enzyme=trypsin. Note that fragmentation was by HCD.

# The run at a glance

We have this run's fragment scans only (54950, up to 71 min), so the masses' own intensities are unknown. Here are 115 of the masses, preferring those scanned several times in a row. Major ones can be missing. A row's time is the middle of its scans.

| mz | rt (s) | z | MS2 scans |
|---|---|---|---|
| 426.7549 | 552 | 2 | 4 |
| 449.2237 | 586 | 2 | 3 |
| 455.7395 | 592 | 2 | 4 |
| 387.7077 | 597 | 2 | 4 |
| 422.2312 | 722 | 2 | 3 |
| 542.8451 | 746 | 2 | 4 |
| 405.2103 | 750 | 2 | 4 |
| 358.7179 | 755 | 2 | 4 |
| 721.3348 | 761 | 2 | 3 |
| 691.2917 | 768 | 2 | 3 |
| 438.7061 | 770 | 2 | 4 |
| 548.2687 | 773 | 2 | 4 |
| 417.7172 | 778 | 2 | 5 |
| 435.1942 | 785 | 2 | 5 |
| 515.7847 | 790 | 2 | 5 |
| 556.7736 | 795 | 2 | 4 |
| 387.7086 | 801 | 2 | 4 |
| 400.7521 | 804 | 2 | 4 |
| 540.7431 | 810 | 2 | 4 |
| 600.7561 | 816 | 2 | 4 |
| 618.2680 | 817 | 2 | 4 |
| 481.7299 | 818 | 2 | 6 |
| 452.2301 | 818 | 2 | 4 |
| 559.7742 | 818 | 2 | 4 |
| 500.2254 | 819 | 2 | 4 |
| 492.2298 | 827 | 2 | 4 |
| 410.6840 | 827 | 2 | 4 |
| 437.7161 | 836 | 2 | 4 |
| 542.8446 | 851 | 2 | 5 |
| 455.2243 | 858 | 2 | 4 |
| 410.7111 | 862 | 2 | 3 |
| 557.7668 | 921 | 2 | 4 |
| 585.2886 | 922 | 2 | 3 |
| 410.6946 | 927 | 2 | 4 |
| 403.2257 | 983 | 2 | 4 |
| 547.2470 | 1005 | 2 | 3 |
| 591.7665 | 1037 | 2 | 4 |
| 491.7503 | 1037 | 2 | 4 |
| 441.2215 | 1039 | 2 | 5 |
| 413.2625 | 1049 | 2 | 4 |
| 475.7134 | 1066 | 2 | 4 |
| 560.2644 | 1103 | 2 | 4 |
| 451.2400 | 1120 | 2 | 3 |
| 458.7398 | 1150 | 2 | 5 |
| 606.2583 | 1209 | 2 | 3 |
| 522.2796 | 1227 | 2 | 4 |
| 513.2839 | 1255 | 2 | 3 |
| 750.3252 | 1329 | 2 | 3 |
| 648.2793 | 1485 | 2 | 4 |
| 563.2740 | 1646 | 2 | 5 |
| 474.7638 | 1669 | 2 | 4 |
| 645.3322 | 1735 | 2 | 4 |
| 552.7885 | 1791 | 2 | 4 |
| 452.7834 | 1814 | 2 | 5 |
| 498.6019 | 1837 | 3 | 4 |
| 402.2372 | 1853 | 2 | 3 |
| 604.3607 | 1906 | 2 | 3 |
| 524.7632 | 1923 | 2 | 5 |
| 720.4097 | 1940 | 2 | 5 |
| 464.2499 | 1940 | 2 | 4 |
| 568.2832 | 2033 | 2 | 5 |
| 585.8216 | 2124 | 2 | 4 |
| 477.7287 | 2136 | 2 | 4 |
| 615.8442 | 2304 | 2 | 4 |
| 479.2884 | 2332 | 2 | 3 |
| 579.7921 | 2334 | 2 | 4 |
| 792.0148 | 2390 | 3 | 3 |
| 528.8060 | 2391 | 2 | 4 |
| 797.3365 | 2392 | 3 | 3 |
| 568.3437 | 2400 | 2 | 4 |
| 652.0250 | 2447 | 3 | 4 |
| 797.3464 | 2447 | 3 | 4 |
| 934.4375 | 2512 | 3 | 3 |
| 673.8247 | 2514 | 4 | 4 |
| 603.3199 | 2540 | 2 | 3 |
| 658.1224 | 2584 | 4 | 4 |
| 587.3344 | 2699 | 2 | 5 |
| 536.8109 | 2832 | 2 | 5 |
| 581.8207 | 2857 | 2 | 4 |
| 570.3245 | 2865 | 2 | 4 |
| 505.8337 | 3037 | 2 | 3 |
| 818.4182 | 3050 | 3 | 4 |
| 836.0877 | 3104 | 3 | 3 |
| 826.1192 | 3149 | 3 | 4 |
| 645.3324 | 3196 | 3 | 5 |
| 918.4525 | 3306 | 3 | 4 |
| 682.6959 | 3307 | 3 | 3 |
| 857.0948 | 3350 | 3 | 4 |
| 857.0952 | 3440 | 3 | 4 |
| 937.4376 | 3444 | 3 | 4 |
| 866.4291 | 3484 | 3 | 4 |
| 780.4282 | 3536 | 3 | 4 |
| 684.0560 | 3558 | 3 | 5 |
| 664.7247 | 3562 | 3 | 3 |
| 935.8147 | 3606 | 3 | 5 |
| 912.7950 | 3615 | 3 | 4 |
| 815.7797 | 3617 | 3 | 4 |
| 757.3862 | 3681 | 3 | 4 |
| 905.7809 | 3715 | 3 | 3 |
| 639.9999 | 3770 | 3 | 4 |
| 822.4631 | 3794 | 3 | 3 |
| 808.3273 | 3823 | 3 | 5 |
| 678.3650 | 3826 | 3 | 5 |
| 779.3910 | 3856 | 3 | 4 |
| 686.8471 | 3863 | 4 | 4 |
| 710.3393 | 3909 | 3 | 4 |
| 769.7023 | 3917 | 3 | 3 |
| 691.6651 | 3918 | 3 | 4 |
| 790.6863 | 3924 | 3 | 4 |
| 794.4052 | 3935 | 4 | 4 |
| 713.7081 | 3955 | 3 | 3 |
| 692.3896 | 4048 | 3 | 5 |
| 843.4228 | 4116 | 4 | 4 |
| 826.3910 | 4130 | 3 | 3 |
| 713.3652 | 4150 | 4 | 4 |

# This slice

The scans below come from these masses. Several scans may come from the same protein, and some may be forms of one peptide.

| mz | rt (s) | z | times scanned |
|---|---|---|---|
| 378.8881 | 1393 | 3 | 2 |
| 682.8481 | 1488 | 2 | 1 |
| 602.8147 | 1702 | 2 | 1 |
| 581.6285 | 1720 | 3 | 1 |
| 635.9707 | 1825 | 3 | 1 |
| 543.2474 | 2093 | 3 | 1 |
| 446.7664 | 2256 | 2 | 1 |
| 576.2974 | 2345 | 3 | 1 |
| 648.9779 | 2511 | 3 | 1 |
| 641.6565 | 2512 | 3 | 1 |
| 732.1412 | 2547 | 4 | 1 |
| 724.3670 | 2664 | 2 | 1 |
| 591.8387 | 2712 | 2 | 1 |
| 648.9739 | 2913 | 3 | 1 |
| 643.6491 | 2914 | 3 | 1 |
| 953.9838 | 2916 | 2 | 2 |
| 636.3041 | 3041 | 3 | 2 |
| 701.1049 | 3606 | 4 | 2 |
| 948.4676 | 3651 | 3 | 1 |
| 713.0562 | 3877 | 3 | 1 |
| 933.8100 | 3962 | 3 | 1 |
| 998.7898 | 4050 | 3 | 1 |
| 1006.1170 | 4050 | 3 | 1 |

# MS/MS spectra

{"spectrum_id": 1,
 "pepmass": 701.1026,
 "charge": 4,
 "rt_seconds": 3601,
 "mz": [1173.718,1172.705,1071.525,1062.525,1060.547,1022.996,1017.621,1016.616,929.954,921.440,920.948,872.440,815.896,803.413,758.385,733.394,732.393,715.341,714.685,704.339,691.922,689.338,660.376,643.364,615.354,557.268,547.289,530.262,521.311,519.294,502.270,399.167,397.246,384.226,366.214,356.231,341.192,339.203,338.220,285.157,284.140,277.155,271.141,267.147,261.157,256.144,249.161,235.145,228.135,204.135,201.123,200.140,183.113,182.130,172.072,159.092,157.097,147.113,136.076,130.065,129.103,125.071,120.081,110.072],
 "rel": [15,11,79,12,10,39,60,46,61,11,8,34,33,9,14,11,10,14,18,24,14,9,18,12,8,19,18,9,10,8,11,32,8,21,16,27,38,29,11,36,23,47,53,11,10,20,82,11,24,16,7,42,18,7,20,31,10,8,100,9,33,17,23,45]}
Rank 1: IYVGNIPWDIDDARLEQVFSEHGK - 0.99
Peak annotations: 147.113 [y1], 204.135 [y2], 341.192 [y3], 557.268 [y5], 704.339 [y6], 803.413 [y7], 758.385 [y13 2+], 815.896 [y14 2+], 872.440 [y15 2+], 929.954 [y16 2+], 1022.996 [y17 2+], 1071.525 [y18 2+], 714.685 [y18 3+], 277.155 [b2], 547.289 [b5], 660.376 [b6], 129.103 [y1-H2O], 920.948 [y16-H2O 2+], 921.440 [y16-NH3 2+], 1062.525 [y18-H2O 2+], 530.262 [b5-NH3], 249.161 [a2], 519.294 [a5], 157.097 [int. VG], 172.072 [int. GN], 256.144 [int. PW-CO], 271.141 [int. VGN], 284.140 [int. PW], 399.167 [int. PWD], 110.072 [imm(H)], 120.081 [imm(F)], 136.076 [imm(Y)], 159.092 [imm(W)]
Probable co-eluting peptide: QVGVPSIVVFLNK [z=2] - 228.135 [b2], 261.157 [y2], 285.157 [b3], 384.226 [b4], 521.311 [y4], 1016.616 [y9], 1172.705 [y11]

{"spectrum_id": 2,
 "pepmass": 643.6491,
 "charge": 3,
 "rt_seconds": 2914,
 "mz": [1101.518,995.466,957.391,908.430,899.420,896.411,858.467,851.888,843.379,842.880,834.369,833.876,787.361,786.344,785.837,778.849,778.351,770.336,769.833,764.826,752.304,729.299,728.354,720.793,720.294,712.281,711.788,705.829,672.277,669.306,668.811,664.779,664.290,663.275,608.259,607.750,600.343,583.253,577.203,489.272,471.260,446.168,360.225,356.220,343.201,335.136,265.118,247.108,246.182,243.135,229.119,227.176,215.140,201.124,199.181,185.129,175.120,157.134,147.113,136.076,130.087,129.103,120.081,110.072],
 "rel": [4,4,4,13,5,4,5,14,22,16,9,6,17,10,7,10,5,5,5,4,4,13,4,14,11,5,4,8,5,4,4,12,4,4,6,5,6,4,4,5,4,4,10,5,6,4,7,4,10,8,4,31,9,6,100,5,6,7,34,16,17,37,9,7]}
Rank 1: LLEYGNMLVQEQENVK with a sodium ion in place of a proton (+21.982 Da); the site is not settled - 0.90
Peak annotations: 147.113 [y1], 246.182 [y2], 360.225 [y3], 489.272 [y4], 896.411 [y7], 995.466 [y8], 705.829 [y12 2+], 787.361 [y13 2+], 851.888 [y14 2+], 908.430 [y15 2+], 227.176 [b2], 356.220 [b3], 129.103 [y1-H2O], 130.087 [y1-NH3], 343.201 [y3-NH3], 471.260 [y4-H2O], 668.811 [y11-NH3 2+], 778.351 [y13-H2O 2+], 778.849 [y13-NH3 2+], 842.880 [y14-H2O 2+], 843.379 [y14-NH3 2+], 899.420 [y15-H2O 2+], 199.181 [a2], 215.140 [int. LE-CO], 243.135 [int. LE], 335.136 [int. YGN], 136.076 [imm(Y)]

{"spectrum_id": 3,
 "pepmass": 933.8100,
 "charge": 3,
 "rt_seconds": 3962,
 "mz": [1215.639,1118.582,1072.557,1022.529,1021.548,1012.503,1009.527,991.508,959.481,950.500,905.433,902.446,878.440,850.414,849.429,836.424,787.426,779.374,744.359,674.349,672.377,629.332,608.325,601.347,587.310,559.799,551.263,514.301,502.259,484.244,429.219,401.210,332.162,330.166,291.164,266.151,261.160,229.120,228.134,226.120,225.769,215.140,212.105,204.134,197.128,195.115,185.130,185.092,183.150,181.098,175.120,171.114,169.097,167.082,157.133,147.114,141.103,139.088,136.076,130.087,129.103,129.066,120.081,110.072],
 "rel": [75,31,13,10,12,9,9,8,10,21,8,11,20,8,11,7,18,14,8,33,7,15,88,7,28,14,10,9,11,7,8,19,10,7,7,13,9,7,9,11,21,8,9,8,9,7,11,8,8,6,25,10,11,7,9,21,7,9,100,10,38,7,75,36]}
Rank 1: LATDITADTLGFTTYPPAYLSPQASGK - 0.98
Peak annotations: 147.114 [y1], 204.134 [y2], 291.164 [y3], 587.310 [y6], 674.349 [y7], 787.426 [y8], 950.500 [y9], 1021.548 [y10], 1118.582 [y11], 559.799 [y11 2+], 1215.639 [y12], 608.325 [y12 2+], 185.130 [b2], 401.210 [b4], 902.446 [b9], 1072.557 [b11], 129.103 [y1-H2O], 130.087 [y1-NH3], 502.259 [y10-H2O 2+], 991.508 [y19-NH3 2+], 157.133 [a2], 141.103 [int. PA-CO], 167.082 [int. SP-H2O], 169.097 [int. PA], 171.114 [int. LG], 185.092 [int. SP], 195.115 [int. PP], 197.128 [int. IT-H2O], 215.140 [int. IT], 226.120 [int. PQ], 229.120 [int. DI], 266.151 [int. PPA], 330.166 [int. TDI], 332.162 [int. PAY], 629.332 [int. PPAYLS], 120.081 [imm(F)], 136.076 [imm(Y)]

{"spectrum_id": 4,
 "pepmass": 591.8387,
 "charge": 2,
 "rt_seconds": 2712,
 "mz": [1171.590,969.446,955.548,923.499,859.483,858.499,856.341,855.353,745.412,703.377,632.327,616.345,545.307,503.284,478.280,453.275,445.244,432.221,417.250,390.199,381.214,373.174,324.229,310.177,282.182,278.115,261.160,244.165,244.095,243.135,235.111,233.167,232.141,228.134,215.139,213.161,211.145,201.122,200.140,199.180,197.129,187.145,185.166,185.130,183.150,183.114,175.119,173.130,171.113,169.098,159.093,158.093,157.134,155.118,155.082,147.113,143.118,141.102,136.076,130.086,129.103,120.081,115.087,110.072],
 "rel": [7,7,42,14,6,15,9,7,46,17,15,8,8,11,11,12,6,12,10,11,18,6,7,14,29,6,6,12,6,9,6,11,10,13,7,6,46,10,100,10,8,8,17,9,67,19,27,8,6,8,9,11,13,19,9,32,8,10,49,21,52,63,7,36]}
Rank 1: NIPIIELNEK - 0.99
Peak annotations: 147.113 [y1], 390.199 [y3], 503.284 [y4], 632.327 [y5], 745.412 [y6], 858.499 [y7], 955.548 [y8], 478.280 [y8 2+], 228.134 [b2], 129.103 [y1-H2O], 130.086 [y1-NH3], 373.174 [y3-NH3], 200.140 [a2], 324.229 [int. IPI], 453.275 [int. PIIE]

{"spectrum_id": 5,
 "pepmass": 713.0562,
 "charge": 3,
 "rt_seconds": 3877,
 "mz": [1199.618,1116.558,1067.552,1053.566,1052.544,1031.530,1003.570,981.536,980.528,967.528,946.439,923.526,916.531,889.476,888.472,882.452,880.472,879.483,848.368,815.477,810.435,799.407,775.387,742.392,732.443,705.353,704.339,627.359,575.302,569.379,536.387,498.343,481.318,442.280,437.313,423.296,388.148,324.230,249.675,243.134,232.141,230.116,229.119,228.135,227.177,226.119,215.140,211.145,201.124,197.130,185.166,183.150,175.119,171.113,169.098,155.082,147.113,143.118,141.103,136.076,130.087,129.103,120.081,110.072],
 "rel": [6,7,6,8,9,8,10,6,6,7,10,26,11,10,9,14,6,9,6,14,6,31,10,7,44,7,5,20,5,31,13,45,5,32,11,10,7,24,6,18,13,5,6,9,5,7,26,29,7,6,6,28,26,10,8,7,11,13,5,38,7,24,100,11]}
Rank 1: IPIIVTGNDFSTM[+15.9949]YAPLIR - 0.90
Peak annotations: 175.119 [y1], 498.343 [y4], 249.675 [y4 2+], 569.379 [y5], 732.443 [y6], 879.483 [y7], 980.528 [y8], 1067.552 [y9], 211.145 [b2], 324.230 [b3], 437.313 [b4], 536.387 [b5], 923.526 [b9], 481.318 [y4-NH3], 815.477 [y7-CH4SO], 916.531 [y8-CH4SO], 1053.566 [b10-NH3], 183.150 [a2], 141.103 [int. AP-CO], 169.098 [int. AP], 201.124 [int. VT], 227.177 [int. II], 388.148 [int. TGND], 423.296 [int. PIIV], 120.081 [imm(F)], 136.076 [imm(Y)], 981.536 [y8 iso1]
Probable co-eluting peptide: QLIGPAM[+15.9949]YFGLMGDGQPIGR [z=3] - 232.141 [y2], 442.280 [y4], 627.359 [y6], 742.392 [y7], 799.407 [y8]

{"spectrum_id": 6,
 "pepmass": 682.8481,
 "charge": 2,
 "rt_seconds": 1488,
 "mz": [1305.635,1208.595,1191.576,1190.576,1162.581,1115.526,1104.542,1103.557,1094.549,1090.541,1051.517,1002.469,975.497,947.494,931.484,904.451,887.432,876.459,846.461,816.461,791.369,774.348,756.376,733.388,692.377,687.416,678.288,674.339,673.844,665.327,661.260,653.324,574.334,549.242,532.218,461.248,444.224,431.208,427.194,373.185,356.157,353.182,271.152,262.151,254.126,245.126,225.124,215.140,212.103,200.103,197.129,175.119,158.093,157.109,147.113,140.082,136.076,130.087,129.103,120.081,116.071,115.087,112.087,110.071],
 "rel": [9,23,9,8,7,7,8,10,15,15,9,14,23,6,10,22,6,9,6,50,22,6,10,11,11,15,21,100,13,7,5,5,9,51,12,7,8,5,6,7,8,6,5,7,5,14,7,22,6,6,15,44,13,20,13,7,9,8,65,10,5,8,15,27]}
Rank 1: RNYDEILAQSR - 0.99
Peak annotations: 175.119 [y1], 262.151 [y2], 461.248 [y4], 574.334 [y5], 687.416 [y6], 816.461 [y7], 931.484 [y8], 1094.549 [y9], 1208.595 [y10], 271.152 [b2], 549.242 [b4], 678.288 [b5], 791.369 [b6], 904.451 [b7], 975.497 [b8], 1103.557 [b9], 1190.576 [b10], 157.109 [y1-H2O], 158.093 [y1-NH3], 245.126 [y2-NH3], 373.185 [y3-NH3], 444.224 [y4-NH3], 1191.576 [y10-NH3], 254.126 [b2-NH3], 532.218 [b4-NH3], 661.260 [b5-NH3], 774.348 [b6-NH3], 887.432 [b7-NH3], 876.459 [a7], 947.494 [a8], 1162.581 [a10], 673.844 [prec-H2O 2+], 674.339 [prec-NH3 2+], 200.103 [int. AQ], 112.087 [imm(R-NH3)], 136.076 [imm(Y)]

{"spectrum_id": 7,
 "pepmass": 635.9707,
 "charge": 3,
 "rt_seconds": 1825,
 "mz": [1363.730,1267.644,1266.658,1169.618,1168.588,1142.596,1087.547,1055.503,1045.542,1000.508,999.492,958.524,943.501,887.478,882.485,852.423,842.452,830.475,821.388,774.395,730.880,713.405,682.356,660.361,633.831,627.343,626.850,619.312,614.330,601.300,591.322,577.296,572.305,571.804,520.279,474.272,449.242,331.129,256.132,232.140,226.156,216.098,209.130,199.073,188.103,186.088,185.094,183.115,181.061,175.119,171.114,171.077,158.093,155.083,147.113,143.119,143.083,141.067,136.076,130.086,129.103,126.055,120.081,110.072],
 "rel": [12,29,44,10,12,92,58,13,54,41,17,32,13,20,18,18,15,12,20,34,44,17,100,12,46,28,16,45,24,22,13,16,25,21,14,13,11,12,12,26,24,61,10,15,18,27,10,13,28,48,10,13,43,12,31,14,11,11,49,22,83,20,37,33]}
Rank 1: SQDDPPPGLFFQHAGHR - 0.99
Peak annotations: 175.119 [y1], 577.296 [y5], 852.423 [y7], 999.492 [y8], 1266.658 [y11], 633.831 [y11 2+], 682.356 [y12 2+], 730.880 [y13 2+], 216.098 [b2], 331.129 [b3], 158.093 [y1-NH3], 199.073 [b2-NH3], 188.103 [a2], 110.072 [imm(H)], 120.081 [imm(F)]

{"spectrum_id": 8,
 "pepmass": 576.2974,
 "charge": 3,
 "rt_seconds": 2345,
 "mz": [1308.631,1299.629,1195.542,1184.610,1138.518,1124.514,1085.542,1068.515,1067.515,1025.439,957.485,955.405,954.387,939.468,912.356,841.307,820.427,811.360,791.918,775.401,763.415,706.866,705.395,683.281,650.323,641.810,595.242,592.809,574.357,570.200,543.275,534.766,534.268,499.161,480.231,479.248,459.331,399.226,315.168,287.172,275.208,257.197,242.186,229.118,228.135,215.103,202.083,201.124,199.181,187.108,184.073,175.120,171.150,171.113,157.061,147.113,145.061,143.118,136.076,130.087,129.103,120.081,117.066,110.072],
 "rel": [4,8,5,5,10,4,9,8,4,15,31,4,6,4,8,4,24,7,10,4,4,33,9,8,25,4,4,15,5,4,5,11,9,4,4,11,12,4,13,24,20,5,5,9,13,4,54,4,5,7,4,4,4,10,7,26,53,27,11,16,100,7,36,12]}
Rank 1: SGGLLDVQHDMDALKK - 0.99
Peak annotations: 147.113 [y1], 275.208 [y2], 459.331 [y4], 574.357 [y5], 705.395 [y6], 820.427 [y7], 957.485 [y8], 479.248 [y8 2+], 1085.542 [y9], 1184.610 [y10], 592.809 [y10 2+], 1299.629 [y11], 650.323 [y11 2+], 706.866 [y12 2+], 763.415 [y13 2+], 791.918 [y14 2+], 145.061 [b2], 202.083 [b3], 315.168 [b4], 543.275 [b6], 129.103 [y1-H2O], 130.087 [y1-NH3], 257.197 [y2-H2O], 939.468 [y8-H2O], 1068.515 [y9-NH3], 534.268 [y9-H2O 2+], 534.766 [y9-NH3 2+], 641.810 [y11-NH3 2+], 184.073 [b3-H2O], 117.066 [a2], 287.172 [a4], 143.118 [int. GL-CO], 171.113 [int. GL], 187.108 [int. DV-CO], 201.124 [int. LD-CO], 215.103 [int. DV], 228.135 [int. VQ], 229.118 [int. LD], 242.186 [int. LK], 399.226 [int. GLLD], 499.161 [int. HDMD], 110.072 [imm(H)]

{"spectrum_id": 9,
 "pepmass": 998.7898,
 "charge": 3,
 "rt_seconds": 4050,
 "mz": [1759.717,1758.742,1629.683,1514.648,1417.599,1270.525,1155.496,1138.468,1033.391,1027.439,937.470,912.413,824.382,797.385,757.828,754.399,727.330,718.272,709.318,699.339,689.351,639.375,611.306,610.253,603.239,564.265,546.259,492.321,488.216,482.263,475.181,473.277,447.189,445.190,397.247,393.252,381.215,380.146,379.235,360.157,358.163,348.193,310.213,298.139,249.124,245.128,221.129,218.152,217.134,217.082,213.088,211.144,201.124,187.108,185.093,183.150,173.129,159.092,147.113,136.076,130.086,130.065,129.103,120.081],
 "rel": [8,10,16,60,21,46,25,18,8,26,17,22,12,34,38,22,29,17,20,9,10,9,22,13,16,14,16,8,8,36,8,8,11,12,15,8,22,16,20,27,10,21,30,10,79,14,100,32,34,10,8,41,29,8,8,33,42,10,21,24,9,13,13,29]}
Rank 1: TFVSEYPIVSIEDPFDQDDWETYAK - 0.99
Peak annotations: 147.113 [y1], 218.152 [y2], 381.215 [y3], 482.263 [y4], 611.306 [y5], 797.385 [y6], 912.413 [y7], 1027.439 [y8], 1155.496 [y9], 1270.525 [y10], 1417.599 [y11], 1514.648 [y12], 757.828 [y12 2+], 1629.683 [y13], 249.124 [b2], 348.193 [b3], 564.265 [b5], 727.330 [b6], 824.382 [b7], 937.470 [b8], 129.103 [y1-H2O], 130.086 [y1-NH3], 201.124 [y2-NH3], 1138.468 [y9-NH3], 546.259 [b5-H2O], 709.318 [b6-H2O], 221.129 [a2], 699.339 [a6], 183.150 [int. PI-CO], 185.093 [int. DP-CO], 187.108 [int. VS], 211.144 [int. PI], 213.088 [int. DP], 217.082 [int. SE], 217.134 [int. PF-CO], 245.128 [int. PF], 310.213 [int. PIV], 358.163 [int. IED], 360.157 [int. DPF], 380.146 [int. SEY], 397.247 [int. PIVS], 473.277 [int. YPIV], 475.181 [int. DPFD], 488.216 [int. PFDQ], 603.239 [int. PFDQD], 639.375 [int. PIVSIE], 718.272 [int. PFDQDD], 120.081 [imm(F)], 136.076 [imm(Y)], 159.092 [imm(W)]

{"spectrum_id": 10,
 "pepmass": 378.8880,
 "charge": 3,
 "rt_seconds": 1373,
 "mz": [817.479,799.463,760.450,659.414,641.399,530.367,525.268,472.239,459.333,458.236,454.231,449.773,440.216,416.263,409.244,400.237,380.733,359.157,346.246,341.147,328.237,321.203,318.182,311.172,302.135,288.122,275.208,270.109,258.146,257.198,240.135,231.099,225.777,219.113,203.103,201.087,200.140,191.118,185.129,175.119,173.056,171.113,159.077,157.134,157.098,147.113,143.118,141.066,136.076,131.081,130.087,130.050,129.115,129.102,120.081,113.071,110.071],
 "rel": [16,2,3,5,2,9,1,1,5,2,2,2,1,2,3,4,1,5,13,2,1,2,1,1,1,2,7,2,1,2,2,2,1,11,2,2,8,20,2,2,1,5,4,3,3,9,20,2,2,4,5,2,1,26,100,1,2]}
Rank 1: FAVGTEAIAKK - 0.99
Peak annotations: 147.113 [y1], 275.208 [y2], 346.246 [y3], 459.333 [y4], 530.367 [y5], 659.414 [y6], 380.733 [y7 2+], 817.479 [y8], 409.244 [y8 2+], 219.113 [b2], 318.182 [b3], 129.102 [y1-H2O], 130.087 [y1-NH3], 257.198 [y2-H2O], 328.237 [y3-H2O], 641.399 [y6-H2O], 321.203 [y6-H2O 2+], 799.463 [y8-H2O], 400.237 [y8-H2O 2+], 449.773 [y9-H2O 2+], 458.236 [b5-H2O], 191.118 [a2], 131.081 [int. GT-CO], 141.066 [int. GT-H2O], 143.118 [int. AV-CO], 157.098 [int. VG], 157.134 [int. AI-CO], 159.077 [int. GT], 171.113 [int. AV], 185.129 [int. AI], 200.140 [int. AK], 201.087 [int. EA], 203.103 [int. TE-CO], 231.099 [int. TE], 240.135 [int. VGT-H2O], 258.146 [int. VGT], 270.109 [int. GTE-H2O], 288.122 [int. GTE], 302.135 [int. TEA], 359.157 [int. GTEA], 120.081 [imm(F)]

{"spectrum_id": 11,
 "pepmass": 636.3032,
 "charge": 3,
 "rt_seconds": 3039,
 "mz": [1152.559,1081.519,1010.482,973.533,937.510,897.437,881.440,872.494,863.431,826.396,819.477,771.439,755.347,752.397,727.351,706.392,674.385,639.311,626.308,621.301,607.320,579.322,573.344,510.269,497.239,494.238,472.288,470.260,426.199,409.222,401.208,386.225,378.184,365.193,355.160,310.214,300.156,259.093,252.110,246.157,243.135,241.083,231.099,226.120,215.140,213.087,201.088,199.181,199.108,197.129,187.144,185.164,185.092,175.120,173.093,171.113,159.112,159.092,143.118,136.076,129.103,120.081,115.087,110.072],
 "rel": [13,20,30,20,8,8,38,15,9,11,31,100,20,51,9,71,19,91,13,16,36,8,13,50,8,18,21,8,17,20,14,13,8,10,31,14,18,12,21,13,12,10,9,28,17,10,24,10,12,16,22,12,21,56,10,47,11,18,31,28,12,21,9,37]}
Rank 1: VAETPQEAAEEIETYAR - 0.99
Peak annotations: 175.120 [y1], 246.157 [y2], 409.222 [y3], 510.269 [y4], 639.311 [y5], 752.397 [y6], 881.440 [y7], 1010.482 [y8], 1081.519 [y9], 1152.559 [y10], 171.113 [b2], 300.156 [b3], 401.208 [b4], 826.396 [b8], 897.437 [b9], 621.301 [y5-H2O], 863.431 [y7-H2O], 143.118 [a2], 173.093 [int. AE-CO], 199.108 [int. TP], 201.088 [int. AE], 213.087 [int. ET-H2O], 215.140 [int. EI-CO], 226.120 [int. PQ], 231.099 [int. ET], 241.083 [int. EE-H2O], 243.135 [int. EI], 259.093 [int. EE], 355.160 [int. PQE], 426.199 [int. PQEA], 497.239 [int. PQEAA], 136.076 [imm(Y)]
Probable co-eluting peptide: HNIELVLLTTPTTPTVR [z=3] - 252.110 [b2], 365.193 [b3], 472.288 [y4], 494.238 [b4], 607.320 [b5], 674.385 [y6], 706.392 [b6], 771.439 [y7], 819.477 [b7], 973.533 [y9]

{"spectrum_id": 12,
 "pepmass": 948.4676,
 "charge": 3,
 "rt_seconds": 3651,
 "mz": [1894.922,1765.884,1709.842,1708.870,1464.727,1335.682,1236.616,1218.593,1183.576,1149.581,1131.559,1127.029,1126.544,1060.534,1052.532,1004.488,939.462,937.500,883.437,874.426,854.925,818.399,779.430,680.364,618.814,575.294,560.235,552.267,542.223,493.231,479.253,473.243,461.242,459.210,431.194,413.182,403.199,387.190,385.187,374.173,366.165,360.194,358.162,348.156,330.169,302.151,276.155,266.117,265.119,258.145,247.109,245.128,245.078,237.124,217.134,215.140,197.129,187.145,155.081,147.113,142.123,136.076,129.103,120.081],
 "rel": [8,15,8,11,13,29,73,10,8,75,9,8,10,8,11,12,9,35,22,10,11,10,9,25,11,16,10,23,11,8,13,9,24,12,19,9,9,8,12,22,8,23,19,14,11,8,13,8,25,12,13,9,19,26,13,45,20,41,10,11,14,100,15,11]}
Rank 1: LTYTLDEIEGPFEVSPDGTVKFEEK - 0.99
Peak annotations: 147.113 [y1], 276.155 [y2], 552.267 [y4], 680.364 [y5], 779.430 [y6], 937.500 [y8], 1052.532 [y9], 1149.581 [y10], 575.294 [y10 2+], 1236.616 [y11], 618.814 [y11 2+], 1335.682 [y12], 1464.727 [y13], 854.925 [y15 2+], 1765.884 [y16], 883.437 [y16 2+], 1894.922 [y17], 1126.544 [y20 2+], 215.140 [b2], 479.253 [b4], 129.103 [y1-H2O], 258.145 [y2-H2O], 387.190 [y3-H2O], 1131.559 [y10-H2O], 1218.593 [y11-H2O], 874.426 [y16-H2O 2+], 197.129 [b2-H2O], 360.194 [b3-H2O], 461.242 [b4-H2O], 818.399 [b7-H2O], 1060.534 [b9-H2O], 187.145 [a2], 155.081 [int. GP], 217.134 [int. PF-CO], 237.124 [int. TY-CO], 245.078 [int. DE], 245.128 [int. PF], 247.109 [int. TY-H2O], 265.119 [int. TY], 302.151 [int. GPF], 330.169 [int. TLD], 348.156 [int. TYT-H2O], 358.162 [int. LDE], 366.165 [int. TYT], 374.173 [int. PFE], 431.194 [int. EGPF], 459.210 [int. TLDE], 473.243 [int. PFEV], 493.231 [int. YTLD], 120.081 [imm(F)], 136.076 [imm(Y)]

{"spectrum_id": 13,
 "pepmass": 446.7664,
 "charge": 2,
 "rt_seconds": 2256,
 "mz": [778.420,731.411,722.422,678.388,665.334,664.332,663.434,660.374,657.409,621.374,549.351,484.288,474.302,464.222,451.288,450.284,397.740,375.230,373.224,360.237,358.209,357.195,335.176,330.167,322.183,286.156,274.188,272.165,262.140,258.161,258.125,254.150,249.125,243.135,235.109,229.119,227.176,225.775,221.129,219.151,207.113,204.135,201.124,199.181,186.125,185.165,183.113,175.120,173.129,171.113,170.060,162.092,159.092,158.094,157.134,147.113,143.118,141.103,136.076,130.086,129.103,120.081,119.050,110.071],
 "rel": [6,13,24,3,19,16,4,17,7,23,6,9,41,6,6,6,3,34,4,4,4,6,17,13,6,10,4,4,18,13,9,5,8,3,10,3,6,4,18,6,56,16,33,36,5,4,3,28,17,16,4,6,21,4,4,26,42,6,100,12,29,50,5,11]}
Rank 1: GLTFVTVR - 0.99
Peak annotations: 175.120 [y1], 274.188 [y2], 474.302 [y4], 621.374 [y5], 722.422 [y6], 171.113 [b2], 272.165 [b3], 158.094 [y1-NH3], 358.209 [y3-NH3], 254.150 [b3-H2O], 143.118 [a2], 120.081 [imm(F)]

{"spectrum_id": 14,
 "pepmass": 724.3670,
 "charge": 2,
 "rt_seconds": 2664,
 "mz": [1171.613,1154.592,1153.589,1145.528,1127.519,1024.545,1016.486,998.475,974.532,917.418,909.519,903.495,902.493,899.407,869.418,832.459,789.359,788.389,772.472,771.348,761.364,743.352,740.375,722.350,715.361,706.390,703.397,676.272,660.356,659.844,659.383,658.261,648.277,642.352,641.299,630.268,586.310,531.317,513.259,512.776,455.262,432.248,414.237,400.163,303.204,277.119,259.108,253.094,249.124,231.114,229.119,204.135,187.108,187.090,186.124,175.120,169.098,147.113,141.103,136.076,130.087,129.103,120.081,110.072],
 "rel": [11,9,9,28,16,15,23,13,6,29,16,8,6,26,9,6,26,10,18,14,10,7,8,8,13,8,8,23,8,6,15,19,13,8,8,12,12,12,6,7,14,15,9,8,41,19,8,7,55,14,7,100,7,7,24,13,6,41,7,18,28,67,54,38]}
Rank 1: EFFDHLQVEVGK - 0.99
Peak annotations: 147.113 [y1], 204.135 [y2], 303.204 [y3], 432.248 [y4], 531.317 [y5], 909.519 [y8], 455.262 [y8 2+], 1024.545 [y9], 512.776 [y9 2+], 1171.613 [y10], 586.310 [y10 2+], 659.844 [y11 2+], 277.119 [b2], 676.272 [b5], 789.359 [b6], 917.418 [b7], 1016.486 [b8], 1145.528 [b9], 129.103 [y1-H2O], 130.087 [y1-NH3], 186.124 [y2-H2O], 187.108 [y2-NH3], 414.237 [y4-H2O], 642.352 [y6-NH3], 1154.592 [y10-NH3], 259.108 [b2-H2O], 658.261 [b5-H2O], 771.348 [b6-H2O], 899.407 [b7-H2O], 998.475 [b8-H2O], 1127.519 [b9-H2O], 249.124 [a2], 648.277 [a5], 761.364 [a6], 715.361 [prec-H2O 2+], 229.119 [int. VE], 253.094 [int. DH], 400.163 [int. FDH], 110.072 [imm(H)], 120.081 [imm(F)]

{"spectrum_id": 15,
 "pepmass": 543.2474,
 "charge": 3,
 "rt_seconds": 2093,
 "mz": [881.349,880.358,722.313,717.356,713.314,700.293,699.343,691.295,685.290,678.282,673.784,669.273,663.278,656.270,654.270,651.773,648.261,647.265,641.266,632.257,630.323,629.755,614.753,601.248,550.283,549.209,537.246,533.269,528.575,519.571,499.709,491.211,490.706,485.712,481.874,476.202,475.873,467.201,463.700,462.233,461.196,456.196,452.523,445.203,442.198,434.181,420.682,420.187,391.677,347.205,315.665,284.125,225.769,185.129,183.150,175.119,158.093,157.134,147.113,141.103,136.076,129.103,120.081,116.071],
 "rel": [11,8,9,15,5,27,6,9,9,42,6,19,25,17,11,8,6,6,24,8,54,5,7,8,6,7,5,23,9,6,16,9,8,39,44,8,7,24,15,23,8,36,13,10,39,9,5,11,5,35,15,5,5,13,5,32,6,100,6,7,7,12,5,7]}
Rank 1: ALPTYTPESPADATR with a calcium ion in place of two protons (+37.947 Da) (unlocalised) - 0.90
Peak annotations: 175.119 [y1], 347.205 [y3], 462.233 [y4], 533.269 [y5], 630.323 [y6], 315.665 [y6 2+], 717.356 [y7], 673.784 [y12 2+], 722.313 [y13 2+], 481.874 [y13 3+], 519.571 [y14 3+], 185.129 [b2], 158.093 [y1-NH3], 445.203 [y4-NH3], 699.343 [y7-H2O], 157.134 [a2], 537.246 [prec-H2O 3+], 284.125 [int. PAD], 136.076 [imm(Y)]

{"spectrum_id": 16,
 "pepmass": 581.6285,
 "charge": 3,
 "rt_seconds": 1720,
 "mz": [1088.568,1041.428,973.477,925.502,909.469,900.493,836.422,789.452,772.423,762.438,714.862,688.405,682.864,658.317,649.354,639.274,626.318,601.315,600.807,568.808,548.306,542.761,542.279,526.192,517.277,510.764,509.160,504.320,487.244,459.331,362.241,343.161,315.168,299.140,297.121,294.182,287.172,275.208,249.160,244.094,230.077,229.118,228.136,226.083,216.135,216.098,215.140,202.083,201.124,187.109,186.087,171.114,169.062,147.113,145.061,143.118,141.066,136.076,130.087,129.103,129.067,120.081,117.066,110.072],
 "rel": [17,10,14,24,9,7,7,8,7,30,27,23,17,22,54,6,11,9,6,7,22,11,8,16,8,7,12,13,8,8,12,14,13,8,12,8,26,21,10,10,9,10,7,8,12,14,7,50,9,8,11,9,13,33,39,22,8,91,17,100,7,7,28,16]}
Compared with scan 8, the neutral mass is about 15.99 Da heavier. Recurring here: scan 8's b2, b3, b4, y1, y2 and y4. Shifted by that mass, divided by the ion's charge: scan 8's y7 to 836.422, y8 to 973.477, y8 2+ to 487.244, y10 2+ to 600.807, y11 2+ to 658.317.
Rank 1: SGGLLDVQHDM[+15.9949]DALKK - 0.99
Peak annotations: 147.113 [y1], 275.208 [y2], 459.331 [y4], 836.422 [y7], 973.477 [y8], 487.244 [y8 2+], 600.807 [y10 2+], 658.317 [y11 2+], 714.862 [y12 2+], 145.061 [b2], 202.083 [b3], 315.168 [b4], 129.103 [y1-H2O], 130.087 [y1-NH3], 772.423 [y7-CH4SO], 542.761 [y9-NH3 2+], 568.808 [y10-CH4SO 2+], 626.318 [y11-CH4SO 2+], 682.864 [y12-CH4SO 2+], 117.066 [a2], 287.172 [a4], 228.136 [int. GGL], 343.161 [int. DVQ], 110.072 [imm(H)]
Probable co-eluting peptide: EGQNDIYYITGESKK [z=3] - 362.241 [y3], 548.306 [y5], 649.354 [y6], 762.438 [y7], 925.502 [y8], 1088.568 [y9]

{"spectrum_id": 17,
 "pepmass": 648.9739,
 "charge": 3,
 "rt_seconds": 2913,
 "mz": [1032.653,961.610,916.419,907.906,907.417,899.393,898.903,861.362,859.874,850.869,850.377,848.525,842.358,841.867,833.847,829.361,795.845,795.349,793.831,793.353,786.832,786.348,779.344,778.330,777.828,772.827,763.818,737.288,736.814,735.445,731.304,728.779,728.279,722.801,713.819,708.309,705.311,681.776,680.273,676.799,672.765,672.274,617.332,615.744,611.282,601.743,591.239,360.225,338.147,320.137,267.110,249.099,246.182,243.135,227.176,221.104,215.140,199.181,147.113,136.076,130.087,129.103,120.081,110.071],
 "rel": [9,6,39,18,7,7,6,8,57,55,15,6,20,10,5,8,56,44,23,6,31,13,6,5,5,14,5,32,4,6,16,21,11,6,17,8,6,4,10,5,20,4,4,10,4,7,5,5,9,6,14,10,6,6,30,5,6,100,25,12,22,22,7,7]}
Relative to scan 2, this peptide measures about 15.97 Da heavier. The peaks in common include that scan's b2, y1, y2 and y3. Shifted by that mass, divided by the ion's charge: scan 2's y12 2+ to 713.819, y13 2+ to 795.349, y14 2+ to 859.874, y15 2+ to 916.419.
Rank 1: LLEYGNMLVQEQENVK, carrying a calcium ion in place of two protons (+37.947 Da) at an undetermined site - 0.90
Peak annotations: 147.113 [y1], 246.182 [y2], 360.225 [y3], 617.332 [y5], 713.819 [y12 2+], 795.349 [y13 2+], 859.874 [y14 2+], 916.419 [y15 2+], 611.282 [y15 3+], 227.176 [b2], 129.103 [y1-H2O], 130.087 [y1-NH3], 676.799 [y11-NH3 2+], 705.311 [y12-NH3 2+], 786.348 [y13-H2O 2+], 786.832 [y13-NH3 2+], 850.869 [y14-H2O 2+], 907.417 [y15-H2O 2+], 907.906 [y15-NH3 2+], 199.181 [a2], 215.140 [int. LE-CO], 243.135 [int. LE], 136.076 [imm(Y)], 795.845 [y13 2+ iso1]

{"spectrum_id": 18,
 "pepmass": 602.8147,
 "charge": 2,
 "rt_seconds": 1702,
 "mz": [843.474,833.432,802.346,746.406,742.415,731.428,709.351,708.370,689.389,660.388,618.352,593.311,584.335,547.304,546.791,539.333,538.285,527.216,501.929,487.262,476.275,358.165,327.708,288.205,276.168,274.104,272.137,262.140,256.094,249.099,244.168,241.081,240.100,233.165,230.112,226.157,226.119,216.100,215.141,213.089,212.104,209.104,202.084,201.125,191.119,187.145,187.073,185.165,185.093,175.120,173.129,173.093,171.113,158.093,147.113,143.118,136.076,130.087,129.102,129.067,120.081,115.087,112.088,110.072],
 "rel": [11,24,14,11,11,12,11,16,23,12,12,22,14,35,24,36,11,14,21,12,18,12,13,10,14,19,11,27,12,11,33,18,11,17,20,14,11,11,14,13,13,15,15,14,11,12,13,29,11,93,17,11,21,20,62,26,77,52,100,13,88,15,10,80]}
Rank 1: QETNALATLDK via the M+1 peak - 0.98
Peak annotations: 147.113 [y1], 262.140 [y2], 476.275 [y4], 547.304 [y5], 660.388 [y6], 731.428 [y7], 538.285 [y10 2+], 129.102 [y1-H2O], 130.087 [y1-NH3], 240.100 [b2-H2O], 241.081 [b2-NH3], 527.216 [b5-NH3], 230.112 [a2], 593.311 [prec-H2O 2+]

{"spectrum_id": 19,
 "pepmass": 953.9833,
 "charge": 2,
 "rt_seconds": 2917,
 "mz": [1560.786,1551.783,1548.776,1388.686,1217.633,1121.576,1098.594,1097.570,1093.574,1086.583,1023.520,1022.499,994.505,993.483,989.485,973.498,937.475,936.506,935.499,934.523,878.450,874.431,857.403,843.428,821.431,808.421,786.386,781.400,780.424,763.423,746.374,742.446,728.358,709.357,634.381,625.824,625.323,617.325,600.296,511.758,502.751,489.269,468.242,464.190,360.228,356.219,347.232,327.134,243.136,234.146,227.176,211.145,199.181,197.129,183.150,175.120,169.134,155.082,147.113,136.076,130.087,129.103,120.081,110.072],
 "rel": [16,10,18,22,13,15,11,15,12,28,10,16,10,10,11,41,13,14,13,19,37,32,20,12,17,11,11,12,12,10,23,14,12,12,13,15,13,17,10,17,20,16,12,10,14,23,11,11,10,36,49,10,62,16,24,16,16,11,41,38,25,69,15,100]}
Against scan 2, this peptide measures about 21.97 Da lighter. Recurring here: that scan's b2, b3, y1, y3 and y4. Moved by the same mass: that scan's y7 to 874.431, y8 to 973.498.
Rank 1: LLEYGNMLVQEQENVK - 0.99
Peak annotations: 147.113 [y1], 360.228 [y3], 489.269 [y4], 617.325 [y5], 746.374 [y6], 874.431 [y7], 973.498 [y8], 1086.583 [y9], 1217.633 [y10], 1388.686 [y12], 227.176 [b2], 356.219 [b3], 129.103 [y1-H2O], 130.087 [y1-NH3], 600.296 [y5-NH3], 728.358 [y6-H2O], 857.403 [y7-NH3], 199.181 [a2], 136.076 [imm(Y)]

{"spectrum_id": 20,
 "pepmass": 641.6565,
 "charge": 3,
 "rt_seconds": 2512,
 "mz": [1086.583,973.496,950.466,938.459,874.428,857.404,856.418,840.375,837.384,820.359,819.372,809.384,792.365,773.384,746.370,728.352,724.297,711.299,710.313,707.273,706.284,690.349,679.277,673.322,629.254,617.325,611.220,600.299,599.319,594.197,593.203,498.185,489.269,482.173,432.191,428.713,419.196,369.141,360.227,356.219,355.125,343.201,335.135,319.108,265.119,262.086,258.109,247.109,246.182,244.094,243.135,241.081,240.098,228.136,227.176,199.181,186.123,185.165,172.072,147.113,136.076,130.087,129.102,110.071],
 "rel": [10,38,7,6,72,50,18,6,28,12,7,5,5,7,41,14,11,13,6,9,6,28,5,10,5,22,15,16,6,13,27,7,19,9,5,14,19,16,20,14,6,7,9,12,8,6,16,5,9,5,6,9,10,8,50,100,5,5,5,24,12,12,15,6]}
Compared with scan 19, this peptide measures about 16.00 Da heavier. Shared peaks include that scan's y1, y3, y4, y5, y6, y7, y8 and y9.
Rank 1: LLEYGNM[+15.9949]LVQEQENVK - 0.99
Peak annotations: 147.113 [y1], 246.182 [y2], 360.227 [y3], 489.269 [y4], 617.325 [y5], 746.370 [y6], 874.428 [y7], 973.496 [y8], 1086.583 [y9], 227.176 [b2], 356.219 [b3], 690.349 [b6], 837.384 [b7], 950.466 [b8], 129.102 [y1-H2O], 130.087 [y1-NH3], 343.201 [y3-NH3], 599.319 [y5-H2O], 600.299 [y5-NH3], 856.418 [y7-H2O], 857.404 [y7-NH3], 428.713 [y7-H2O 2+], 673.322 [b6-NH3], 773.384 [b7-CH4SO], 819.372 [b7-H2O], 820.359 [b7-NH3], 199.181 [a2], 809.384 [a7], 172.072 [int. GN], 228.136 [int. VQ], 240.098 [int. QE-H2O], 243.135 [int. LE], 244.094 [int. EN], 258.109 [int. QE], 262.086 [int. NM[+15.9949]], 319.108 [int. GNM[+15.9949]], 335.135 [int. YGN], 432.191 [int. GNM[+15.9949]L], 482.173 [int. YGNM[+15.9949]], 136.076 [imm(Y)]

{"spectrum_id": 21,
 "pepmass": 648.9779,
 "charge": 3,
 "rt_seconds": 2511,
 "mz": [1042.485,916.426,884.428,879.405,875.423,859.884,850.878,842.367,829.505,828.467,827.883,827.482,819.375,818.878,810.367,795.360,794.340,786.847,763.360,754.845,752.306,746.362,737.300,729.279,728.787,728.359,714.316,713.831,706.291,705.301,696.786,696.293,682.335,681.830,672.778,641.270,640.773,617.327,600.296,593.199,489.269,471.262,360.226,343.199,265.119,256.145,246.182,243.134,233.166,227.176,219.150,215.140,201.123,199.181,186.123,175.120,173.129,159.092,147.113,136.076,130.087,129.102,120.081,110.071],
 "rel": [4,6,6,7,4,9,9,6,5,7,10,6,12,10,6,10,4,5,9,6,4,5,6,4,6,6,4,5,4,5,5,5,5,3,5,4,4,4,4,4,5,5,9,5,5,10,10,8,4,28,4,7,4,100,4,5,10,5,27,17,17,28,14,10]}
Relative to scan 2, the neutral mass is about 15.99 Da heavier. Recurring here: that scan's b2, y1, y2, y3 and y4. Shifted by that mass, divided by the ion's charge: that scan's y12 2+ to 713.831, y13 2+ to 795.360, y14 2+ to 859.884, y15 2+ to 916.426.
Rank 1: LLEYGNM[+15.9949]LVQEQENVK plus a sodium ion in place of a proton (+21.982 Da), site not determined - 0.90
Peak annotations: 147.113 [y1], 246.182 [y2], 360.226 [y3], 489.269 [y4], 617.327 [y5], 713.831 [y12 2+], 795.360 [y13 2+], 859.884 [y14 2+], 916.426 [y15 2+], 227.176 [b2], 129.102 [y1-H2O], 130.087 [y1-NH3], 343.199 [y3-NH3], 471.262 [y4-H2O], 600.296 [y5-NH3], 786.847 [y13-NH3 2+], 850.878 [y14-H2O 2+], 884.428 [y15-CH4SO 2+], 819.375 [b7-H2O], 199.181 [a2], 215.140 [int. LE-CO], 243.134 [int. LE], 136.076 [imm(Y)]

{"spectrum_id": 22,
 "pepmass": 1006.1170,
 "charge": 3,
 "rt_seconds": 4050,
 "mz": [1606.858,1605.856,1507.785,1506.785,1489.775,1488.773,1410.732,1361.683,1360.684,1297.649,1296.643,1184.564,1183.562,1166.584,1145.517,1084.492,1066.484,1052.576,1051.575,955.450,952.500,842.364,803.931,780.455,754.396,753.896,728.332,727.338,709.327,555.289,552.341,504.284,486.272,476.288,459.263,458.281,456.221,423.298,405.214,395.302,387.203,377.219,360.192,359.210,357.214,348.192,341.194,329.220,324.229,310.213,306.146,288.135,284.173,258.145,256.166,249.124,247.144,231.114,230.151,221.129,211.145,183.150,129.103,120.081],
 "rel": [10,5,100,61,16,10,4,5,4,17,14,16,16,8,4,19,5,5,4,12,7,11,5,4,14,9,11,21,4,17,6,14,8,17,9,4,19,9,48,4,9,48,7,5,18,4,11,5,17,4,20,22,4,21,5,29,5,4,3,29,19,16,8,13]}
Rank 1: no peptide assigned

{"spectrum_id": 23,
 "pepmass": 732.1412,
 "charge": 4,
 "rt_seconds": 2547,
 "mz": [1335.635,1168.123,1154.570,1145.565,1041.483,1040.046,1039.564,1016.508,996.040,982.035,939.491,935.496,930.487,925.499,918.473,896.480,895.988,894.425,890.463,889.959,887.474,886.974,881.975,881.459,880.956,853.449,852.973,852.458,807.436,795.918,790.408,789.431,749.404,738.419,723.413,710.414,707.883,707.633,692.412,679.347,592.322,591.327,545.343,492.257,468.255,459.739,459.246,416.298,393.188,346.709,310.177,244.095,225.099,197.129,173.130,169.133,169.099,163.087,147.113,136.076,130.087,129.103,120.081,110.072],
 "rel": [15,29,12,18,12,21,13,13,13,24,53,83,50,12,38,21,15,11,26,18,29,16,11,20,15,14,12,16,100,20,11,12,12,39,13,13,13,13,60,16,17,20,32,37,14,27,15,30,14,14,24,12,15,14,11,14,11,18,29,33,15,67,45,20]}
Rank 1: VPASHVSAVDSSLRPSISSIQDFEIRK - 0.99
Peak annotations: 147.113 [y1], 416.298 [y3], 545.343 [y4], 692.412 [y5], 346.709 [y5 2+], 807.436 [y6], 935.496 [y7], 468.255 [y7 2+], 982.035 [y17 2+], 1039.564 [y18 2+], 1168.123 [y21 2+], 197.129 [b2], 492.257 [b5], 591.327 [b6], 749.404 [b8], 795.918 [b16 2+], 852.458 [b17 2+], 895.988 [b18 2+], 939.491 [b19 2+], 996.040 [b20 2+], 129.103 [y1-H2O], 130.087 [y1-NH3], 789.431 [y6-H2O], 790.408 [y6-NH3], 918.473 [y7-NH3], 459.246 [y7-H2O 2+], 459.739 [y7-NH3 2+], 886.974 [b18-H2O 2+], 887.474 [b18-NH3 2+], 930.487 [b19-H2O 2+], 169.133 [a2], 169.099 [int. PA], 225.099 [int. SH], 244.095 [int. QD], 393.188 [int. PASH], 110.072 [imm(H)], 120.081 [imm(F)]

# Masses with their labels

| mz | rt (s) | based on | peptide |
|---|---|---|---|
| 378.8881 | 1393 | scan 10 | FAVGTEAIAKK |
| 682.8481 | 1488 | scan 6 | RNYDEILAQSR |
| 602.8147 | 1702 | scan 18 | QETNALATLDK via the M+1 peak |
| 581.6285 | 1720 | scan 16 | SGGLLDVQHDM[+15.9949]DALKK |
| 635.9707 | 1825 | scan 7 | SQDDPPPGLFFQHAGHR |
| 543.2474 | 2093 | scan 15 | ALPTYTPESPADATR plus a calcium ion in place of two protons (+37.947 Da), site not determined |
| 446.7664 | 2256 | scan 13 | GLTFVTVR |
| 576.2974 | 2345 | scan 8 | SGGLLDVQHDMDALKK |
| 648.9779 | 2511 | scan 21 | LLEYGNM[+15.9949]LVQEQENVK with a sodium ion in place of a proton (+21.982 Da) (unlocalised) |
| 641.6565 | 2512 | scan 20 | LLEYGNM[+15.9949]LVQEQENVK |
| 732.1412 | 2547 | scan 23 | VPASHVSAVDSSLRPSISSIQDFEIRK |
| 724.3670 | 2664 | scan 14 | EFFDHLQVEVGK |
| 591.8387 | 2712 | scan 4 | NIPIIELNEK |
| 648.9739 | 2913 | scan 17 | LLEYGNMLVQEQENVK with a calcium ion in place of two protons (+37.947 Da); the site is not settled |
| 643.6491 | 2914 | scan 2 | LLEYGNMLVQEQENVK and a sodium ion in place of a proton (+21.982 Da), position not fixed by the fragments |
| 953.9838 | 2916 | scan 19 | LLEYGNMLVQEQENVK |
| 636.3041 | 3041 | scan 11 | VAETPQEAAEEIETYAR |
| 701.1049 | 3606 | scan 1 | IYVGNIPWDIDDARLEQVFSEHGK |
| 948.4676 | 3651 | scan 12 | LTYTLDEIEGPFEVSPDGTVKFEEK |
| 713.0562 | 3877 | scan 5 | IPIIVTGNDFSTM[+15.9949]YAPLIR |
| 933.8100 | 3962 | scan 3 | LATDITADTLGFTTYPPAYLSPQASGK |
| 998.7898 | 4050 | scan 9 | TFVSEYPIVSIEDPFDQDDWETYAK |
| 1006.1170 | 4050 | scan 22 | unknown |